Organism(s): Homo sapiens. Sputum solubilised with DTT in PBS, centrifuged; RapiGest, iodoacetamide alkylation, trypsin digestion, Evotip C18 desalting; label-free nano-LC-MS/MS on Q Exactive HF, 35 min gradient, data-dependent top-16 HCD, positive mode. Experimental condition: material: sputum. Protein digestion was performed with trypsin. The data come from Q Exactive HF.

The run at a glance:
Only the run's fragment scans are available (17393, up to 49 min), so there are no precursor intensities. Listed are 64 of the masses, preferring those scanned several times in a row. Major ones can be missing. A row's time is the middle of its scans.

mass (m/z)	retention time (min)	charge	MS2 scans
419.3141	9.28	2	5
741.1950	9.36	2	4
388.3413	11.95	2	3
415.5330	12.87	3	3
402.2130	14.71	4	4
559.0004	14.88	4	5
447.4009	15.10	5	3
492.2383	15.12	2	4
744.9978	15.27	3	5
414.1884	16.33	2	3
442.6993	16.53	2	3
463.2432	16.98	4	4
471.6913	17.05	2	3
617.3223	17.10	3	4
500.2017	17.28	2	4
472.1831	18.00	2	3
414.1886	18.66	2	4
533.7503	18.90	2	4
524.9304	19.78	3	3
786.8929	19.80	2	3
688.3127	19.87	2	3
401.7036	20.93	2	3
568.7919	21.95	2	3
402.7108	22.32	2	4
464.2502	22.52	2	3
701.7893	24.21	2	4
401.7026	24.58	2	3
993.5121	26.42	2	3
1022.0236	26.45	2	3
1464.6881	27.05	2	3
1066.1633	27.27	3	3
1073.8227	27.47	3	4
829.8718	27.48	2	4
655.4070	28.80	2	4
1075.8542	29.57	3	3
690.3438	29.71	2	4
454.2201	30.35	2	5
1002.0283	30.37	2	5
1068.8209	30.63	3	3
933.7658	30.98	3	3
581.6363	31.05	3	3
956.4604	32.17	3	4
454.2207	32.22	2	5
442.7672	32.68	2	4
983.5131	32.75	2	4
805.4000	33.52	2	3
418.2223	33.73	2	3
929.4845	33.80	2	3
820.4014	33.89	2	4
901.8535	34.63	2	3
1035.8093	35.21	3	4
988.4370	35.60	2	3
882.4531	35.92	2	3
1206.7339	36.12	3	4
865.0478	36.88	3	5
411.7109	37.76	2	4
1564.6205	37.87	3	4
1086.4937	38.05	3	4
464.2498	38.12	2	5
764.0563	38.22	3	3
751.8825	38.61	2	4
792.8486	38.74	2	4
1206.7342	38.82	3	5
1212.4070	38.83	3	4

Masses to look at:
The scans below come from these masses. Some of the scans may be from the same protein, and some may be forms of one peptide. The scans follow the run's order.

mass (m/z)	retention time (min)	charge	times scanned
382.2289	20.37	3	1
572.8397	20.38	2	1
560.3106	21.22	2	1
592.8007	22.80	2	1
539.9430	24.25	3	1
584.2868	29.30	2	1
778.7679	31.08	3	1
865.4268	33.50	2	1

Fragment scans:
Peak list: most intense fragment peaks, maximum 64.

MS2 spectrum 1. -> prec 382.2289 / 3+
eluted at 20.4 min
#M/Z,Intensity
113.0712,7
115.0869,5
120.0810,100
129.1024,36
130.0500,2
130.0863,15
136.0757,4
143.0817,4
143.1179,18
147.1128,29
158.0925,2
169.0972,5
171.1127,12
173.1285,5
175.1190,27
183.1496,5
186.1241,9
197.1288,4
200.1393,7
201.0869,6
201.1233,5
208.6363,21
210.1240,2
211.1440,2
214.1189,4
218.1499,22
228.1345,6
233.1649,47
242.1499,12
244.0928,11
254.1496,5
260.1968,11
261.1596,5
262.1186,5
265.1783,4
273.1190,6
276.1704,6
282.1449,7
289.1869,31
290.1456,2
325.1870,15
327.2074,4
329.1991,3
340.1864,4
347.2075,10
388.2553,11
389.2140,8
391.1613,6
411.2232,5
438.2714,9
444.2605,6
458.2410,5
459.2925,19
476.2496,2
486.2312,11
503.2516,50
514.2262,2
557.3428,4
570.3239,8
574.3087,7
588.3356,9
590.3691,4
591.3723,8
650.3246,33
ID: FKAPLEAVAAK, almost certain, 99%
What each peak is: 120.0810 (imm(F)), 129.1024 (y1-H2O+), 130.0863 (y1-NH3+), 147.1128 (y1+), 200.1393 (y2-H2O+), 201.1233 (y2-NH3+), 214.1189 (b4-NH3++), 218.1499 (y2+), 242.1499 (internal AVA), 276.1704 (b2+), 289.1869 (y3+), 329.1991 (b3-H2O+), 340.1864 (internal PLE), 347.2075 (b3+), 388.2553 (y4+), 411.2232 (internal APLE), 444.2605 (b4+), 459.2925 (y5+), 557.3428 (b5+), 570.3239 (y6-H2O+), 588.3356 (y6+)

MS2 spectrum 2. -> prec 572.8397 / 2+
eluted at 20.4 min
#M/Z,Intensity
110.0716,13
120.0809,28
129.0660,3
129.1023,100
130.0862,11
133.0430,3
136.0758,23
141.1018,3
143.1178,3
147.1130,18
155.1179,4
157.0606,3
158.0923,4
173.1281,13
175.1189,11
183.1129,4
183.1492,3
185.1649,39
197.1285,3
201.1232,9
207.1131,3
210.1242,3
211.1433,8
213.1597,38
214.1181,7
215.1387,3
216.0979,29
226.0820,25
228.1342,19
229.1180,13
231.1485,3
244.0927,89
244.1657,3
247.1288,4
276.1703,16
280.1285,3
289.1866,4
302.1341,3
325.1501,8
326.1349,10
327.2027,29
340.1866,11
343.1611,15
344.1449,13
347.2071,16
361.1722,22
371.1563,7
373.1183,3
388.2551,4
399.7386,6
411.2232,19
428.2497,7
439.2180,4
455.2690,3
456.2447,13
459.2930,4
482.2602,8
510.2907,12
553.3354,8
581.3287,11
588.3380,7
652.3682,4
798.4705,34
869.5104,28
The same neutral mass as scan 1, at another charge and at about the same time. The peaks in common include that scan's b2+, b3+, y1+, y3+, y4+, y5+ and y6+.
ID: FKAPLEAVAAK, almost certain, 99%
What each peak is: 120.0809 (imm(F)), 129.1023 (y1-H2O+), 130.0862 (y1-NH3+), 147.1130 (y1+), 201.1232 (y2-NH3+), 276.1703 (b2+), 289.1866 (y3+), 340.1866 (internal PLE), 347.2071 (b3+), 388.2551 (y4+), 399.7386 (y8++), 411.2232 (internal APLE), 459.2930 (y5+), 510.2907 (internal PLEAV), 581.3287 (internal PLEAVA), 588.3380 (y6+), 798.4705 (y8+), 869.5104 (y9+)

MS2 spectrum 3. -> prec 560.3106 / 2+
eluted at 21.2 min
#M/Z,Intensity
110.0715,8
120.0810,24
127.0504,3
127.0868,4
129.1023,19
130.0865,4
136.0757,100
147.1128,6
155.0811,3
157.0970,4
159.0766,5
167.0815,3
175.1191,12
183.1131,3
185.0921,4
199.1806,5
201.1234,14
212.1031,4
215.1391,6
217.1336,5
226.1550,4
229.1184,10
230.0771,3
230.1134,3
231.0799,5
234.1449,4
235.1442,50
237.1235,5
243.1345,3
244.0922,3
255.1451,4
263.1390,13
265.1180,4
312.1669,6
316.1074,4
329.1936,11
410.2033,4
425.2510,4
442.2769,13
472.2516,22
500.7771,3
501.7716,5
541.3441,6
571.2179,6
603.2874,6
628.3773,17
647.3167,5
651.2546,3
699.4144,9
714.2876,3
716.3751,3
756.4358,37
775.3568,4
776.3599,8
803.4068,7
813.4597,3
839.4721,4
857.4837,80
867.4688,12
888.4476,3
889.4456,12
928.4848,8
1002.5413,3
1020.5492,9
ID: VYTGASVLGPR, almost certain, 99%
What each peak is: 127.0868 (internal GP-CO), 136.0757 (imm(Y)), 155.0811 (internal GP), 159.0766 (internal TG), 175.1191 (y1+), 212.1031 (internal TGA-H2O), 230.1134 (internal TGA), 235.1442 (a2+), 237.1235 (internal YT-CO), 255.1451 (y2-NH3+), 263.1390 (b2+), 265.1180 (internal YT), 312.1669 (y3-NH3+), 329.1936 (y3+), 425.2510 (y4-NH3+), 442.2769 (y4+), 501.7716 (y10-H2O++), 541.3441 (y5+), 628.3773 (y6+), 699.4144 (y7+), 756.4358 (y8+), 839.4721 (y9-H2O+), 857.4837 (y9+), 1002.5413 (y10-H2O+), 1020.5492 (y10+)

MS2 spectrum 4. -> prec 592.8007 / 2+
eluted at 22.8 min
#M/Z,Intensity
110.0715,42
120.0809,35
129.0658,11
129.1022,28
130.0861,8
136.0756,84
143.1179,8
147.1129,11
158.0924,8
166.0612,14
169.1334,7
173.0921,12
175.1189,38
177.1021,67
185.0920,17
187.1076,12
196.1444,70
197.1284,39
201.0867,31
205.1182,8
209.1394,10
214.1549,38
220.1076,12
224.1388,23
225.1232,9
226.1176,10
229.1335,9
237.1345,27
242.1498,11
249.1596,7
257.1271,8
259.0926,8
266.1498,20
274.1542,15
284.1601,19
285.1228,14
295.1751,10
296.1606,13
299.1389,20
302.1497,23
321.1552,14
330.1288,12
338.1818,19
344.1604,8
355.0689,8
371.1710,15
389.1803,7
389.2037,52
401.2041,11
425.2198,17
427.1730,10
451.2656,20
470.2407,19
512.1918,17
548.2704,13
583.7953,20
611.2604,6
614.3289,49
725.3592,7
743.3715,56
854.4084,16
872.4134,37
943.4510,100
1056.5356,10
ID: QLAEEYLYR, almost certain, 99%
What each peak is: 136.0756 (imm(Y)), 158.0924 (y1-NH3+), 173.0921 (internal AE-CO), 175.1189 (y1+), 201.0867 (internal AE), 214.1549 (a2+), 224.1388 (b2-H2O+), 225.1232 (b2-NH3+), 242.1498 (b2+), 259.0926 (internal EE), 295.1751 (b3-H2O+), 296.1606 (b3-NH3+), 321.1552 (y2-NH3+), 330.1288 (internal AEE), 338.1818 (y2+), 451.2656 (y3+), 583.7953 (prec-H2O++), 614.3289 (y4+), 725.3592 (y5-H2O+), 743.3715 (y5+), 854.4084 (y6-H2O+), 872.4134 (y6+), 943.4510 (y7+), 1056.5356 (y8+)

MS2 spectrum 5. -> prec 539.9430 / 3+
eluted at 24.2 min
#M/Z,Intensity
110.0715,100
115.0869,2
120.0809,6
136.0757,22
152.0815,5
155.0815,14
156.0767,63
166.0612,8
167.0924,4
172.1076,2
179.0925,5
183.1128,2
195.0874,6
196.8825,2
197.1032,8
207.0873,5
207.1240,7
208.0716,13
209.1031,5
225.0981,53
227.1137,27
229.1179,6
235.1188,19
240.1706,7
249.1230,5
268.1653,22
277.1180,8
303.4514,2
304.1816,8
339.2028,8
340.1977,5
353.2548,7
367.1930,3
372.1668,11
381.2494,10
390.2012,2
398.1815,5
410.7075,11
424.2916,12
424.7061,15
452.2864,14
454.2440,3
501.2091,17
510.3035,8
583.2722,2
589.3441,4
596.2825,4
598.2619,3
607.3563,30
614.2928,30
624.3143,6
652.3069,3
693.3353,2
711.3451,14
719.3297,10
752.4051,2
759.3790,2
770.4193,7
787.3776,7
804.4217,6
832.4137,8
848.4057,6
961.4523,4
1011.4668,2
ID: not identified

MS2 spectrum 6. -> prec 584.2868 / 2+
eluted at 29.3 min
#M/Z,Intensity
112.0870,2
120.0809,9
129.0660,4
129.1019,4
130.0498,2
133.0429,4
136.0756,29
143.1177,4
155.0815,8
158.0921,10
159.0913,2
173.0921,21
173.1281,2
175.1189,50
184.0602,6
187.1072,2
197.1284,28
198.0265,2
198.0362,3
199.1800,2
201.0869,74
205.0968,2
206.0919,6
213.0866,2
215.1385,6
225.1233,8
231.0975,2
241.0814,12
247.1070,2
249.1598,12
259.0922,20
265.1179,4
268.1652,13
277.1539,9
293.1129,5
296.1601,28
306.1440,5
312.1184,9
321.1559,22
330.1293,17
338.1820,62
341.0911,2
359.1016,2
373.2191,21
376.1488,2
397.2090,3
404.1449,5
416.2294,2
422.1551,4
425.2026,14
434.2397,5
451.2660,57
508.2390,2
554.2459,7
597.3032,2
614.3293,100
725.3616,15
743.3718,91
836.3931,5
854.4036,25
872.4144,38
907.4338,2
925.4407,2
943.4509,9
Relative to scan 4, the neutral mass is about 17.03 Da lighter. Recurring here: scan 4's y1+, y2+, y3+, y4+, y5+, y6+ and y7+. Shifted by that mass: that scan's b2+ to 225.1233.
ID: [-17.0265]-QLAEEYLYR, almost certain, 99%
What each peak is: 112.0870 (imm(R-NH3)), 136.0756 (imm(Y)), 158.0921 (y1-NH3+), 173.0921 (internal AE-CO), 175.1189 (y1+), 197.1284 (a2+), 201.0869 (internal AE), 225.1233 (b2+), 231.0975 (internal EE-CO), 241.0814 (internal EE-H2O), 249.1598 (internal YL-CO), 259.0922 (internal EE), 265.1179 (internal EY-CO), 268.1652 (a3+), 277.1539 (internal YL), 293.1129 (internal EY), 296.1601 (b3+), 312.1184 (internal AEE-H2O), 321.1559 (y2-NH3+), 330.1293 (internal AEE), 338.1820 (y2+), 397.2090 (a4+), 404.1449 (internal EEY-H2O), 422.1551 (internal EEY), 425.2026 (b4+), 434.2397 (y3-NH3+), 451.2660 (y3+), 554.2459 (b5+), 597.3032 (y4-NH3+), 614.3293 (y4+), 725.3616 (y5-H2O+), 743.3718 (y5+), 854.4036 (y6-H2O+), 872.4144 (y6+), 925.4407 (y7-H2O+), 943.4509 (y7+)

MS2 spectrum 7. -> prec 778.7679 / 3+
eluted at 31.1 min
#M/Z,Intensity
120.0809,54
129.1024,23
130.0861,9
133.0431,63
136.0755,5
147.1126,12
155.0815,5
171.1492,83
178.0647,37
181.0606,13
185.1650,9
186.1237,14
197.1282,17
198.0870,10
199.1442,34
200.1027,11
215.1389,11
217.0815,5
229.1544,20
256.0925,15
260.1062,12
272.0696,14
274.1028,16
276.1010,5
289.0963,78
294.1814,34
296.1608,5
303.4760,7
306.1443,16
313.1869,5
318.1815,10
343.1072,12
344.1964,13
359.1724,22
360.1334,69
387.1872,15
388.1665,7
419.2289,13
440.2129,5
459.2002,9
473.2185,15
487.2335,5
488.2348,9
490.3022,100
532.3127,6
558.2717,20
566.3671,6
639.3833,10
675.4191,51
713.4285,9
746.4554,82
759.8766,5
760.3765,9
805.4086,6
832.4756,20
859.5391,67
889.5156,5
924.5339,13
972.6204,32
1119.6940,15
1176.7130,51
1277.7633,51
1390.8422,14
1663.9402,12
ID: VVC[+57.0215]QALGSEITGFLLAGKPVFK, almost certain, 99%
What each peak is: 120.0809 (imm(F)), 129.1024 (y1-H2O+), 130.0861 (y1-NH3+), 133.0431 (imm(C(cam))), 147.1126 (y1+), 171.1492 (a2+), 186.1237 (internal GK), 197.1282 (y3++), 199.1442 (b2+), 200.1027 (internal QA), 215.1389 (internal IT), 217.0815 (internal SE), 256.0925 (internal GSE-H2O), 260.1062 (internal VC[+57.0215]), 274.1028 (internal GSE), 289.0963 (internal C[+57.0215]Q), 294.1814 (y2+), 306.1443 (internal TGF), 313.1869 (internal QAL), 318.1815 (internal GFL), 344.1964 (internal PVF), 359.1724 (b3+), 360.1334 (internal C[+57.0215]QA), 387.1872 (internal LGSE), 388.1665 (internal VC[+57.0215]Q), 419.2289 (internal ITGF), 459.2002 (internal VC[+57.0215]QA), 473.2185 (internal C[+57.0215]QAL), 487.2335 (b4+), 490.3022 (y4+), 558.2717 (b5+), 639.3833 (y12++), 675.4191 (y6+), 746.4554 (y7+), 832.4756 (y16++), 859.5391 (y8+), 924.5339 (y18++), 972.6204 (y9+), 1119.6940 (y10+), 1176.7130 (y11+), 1277.7633 (y12+), 1390.8422 (y13+), 1663.9402 (y16+)

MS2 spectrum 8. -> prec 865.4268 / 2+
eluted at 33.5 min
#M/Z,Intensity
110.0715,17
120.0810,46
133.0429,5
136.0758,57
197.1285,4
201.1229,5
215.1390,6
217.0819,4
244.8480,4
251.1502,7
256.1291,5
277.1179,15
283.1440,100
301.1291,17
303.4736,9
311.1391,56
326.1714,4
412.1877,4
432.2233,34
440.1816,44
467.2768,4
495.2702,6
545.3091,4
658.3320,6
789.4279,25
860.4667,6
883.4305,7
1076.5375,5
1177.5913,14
ID: YFEITSEAPFLHYL, almost certain, 99%
What each peak is: 110.0715 (imm(H)), 120.0810 (imm(F)), 136.0758 (imm(Y)), 197.1285 (internal IT-H2O), 215.1390 (internal IT), 217.0819 (internal SE), 251.1502 (internal LH), 277.1179 (internal FE), 283.1440 (a2+), 301.1291 (internal HY), 311.1391 (b2+), 412.1877 (a3+), 432.2233 (y3+), 440.1816 (b3+), 495.2702 (internal PFLH), 545.3091 (y4+), 658.3320 (internal PFLHY), 789.4279 (y6+), 860.4667 (y7+), 1076.5375 (y9+), 1177.5913 (y10+)

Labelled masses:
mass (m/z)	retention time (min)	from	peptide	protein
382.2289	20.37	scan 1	FKAPLEAVAAK	SCGB1D1
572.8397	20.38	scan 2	FKAPLEAVAAK	SCGB1D1
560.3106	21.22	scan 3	VYTGASVLGPR	MMP9
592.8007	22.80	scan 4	QLAEEYLYR	MMP9
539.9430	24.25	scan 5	not assigned	-
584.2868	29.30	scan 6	[-17.0265]-QLAEEYLYR	MMP9
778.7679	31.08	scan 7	VVC[+57.0215]QALGSEITGFLLAGKPVFK	SCGB1D1
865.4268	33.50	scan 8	YFEITSEAPFLHYL	CORO1A

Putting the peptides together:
- Scans 1, 2 and 7: 2 peptides of Secretoglobin family 1D member 1 (SCGB1D1, O95968). These scans cover residues 22-43 and 49-59 of its 90 residues.
- Scans 3, 4 and 6: 2 peptides of Matrix metalloproteinase-9 (MMP9, P14780). These scans cover residues 43-51 and 589-599 of its 707 residues.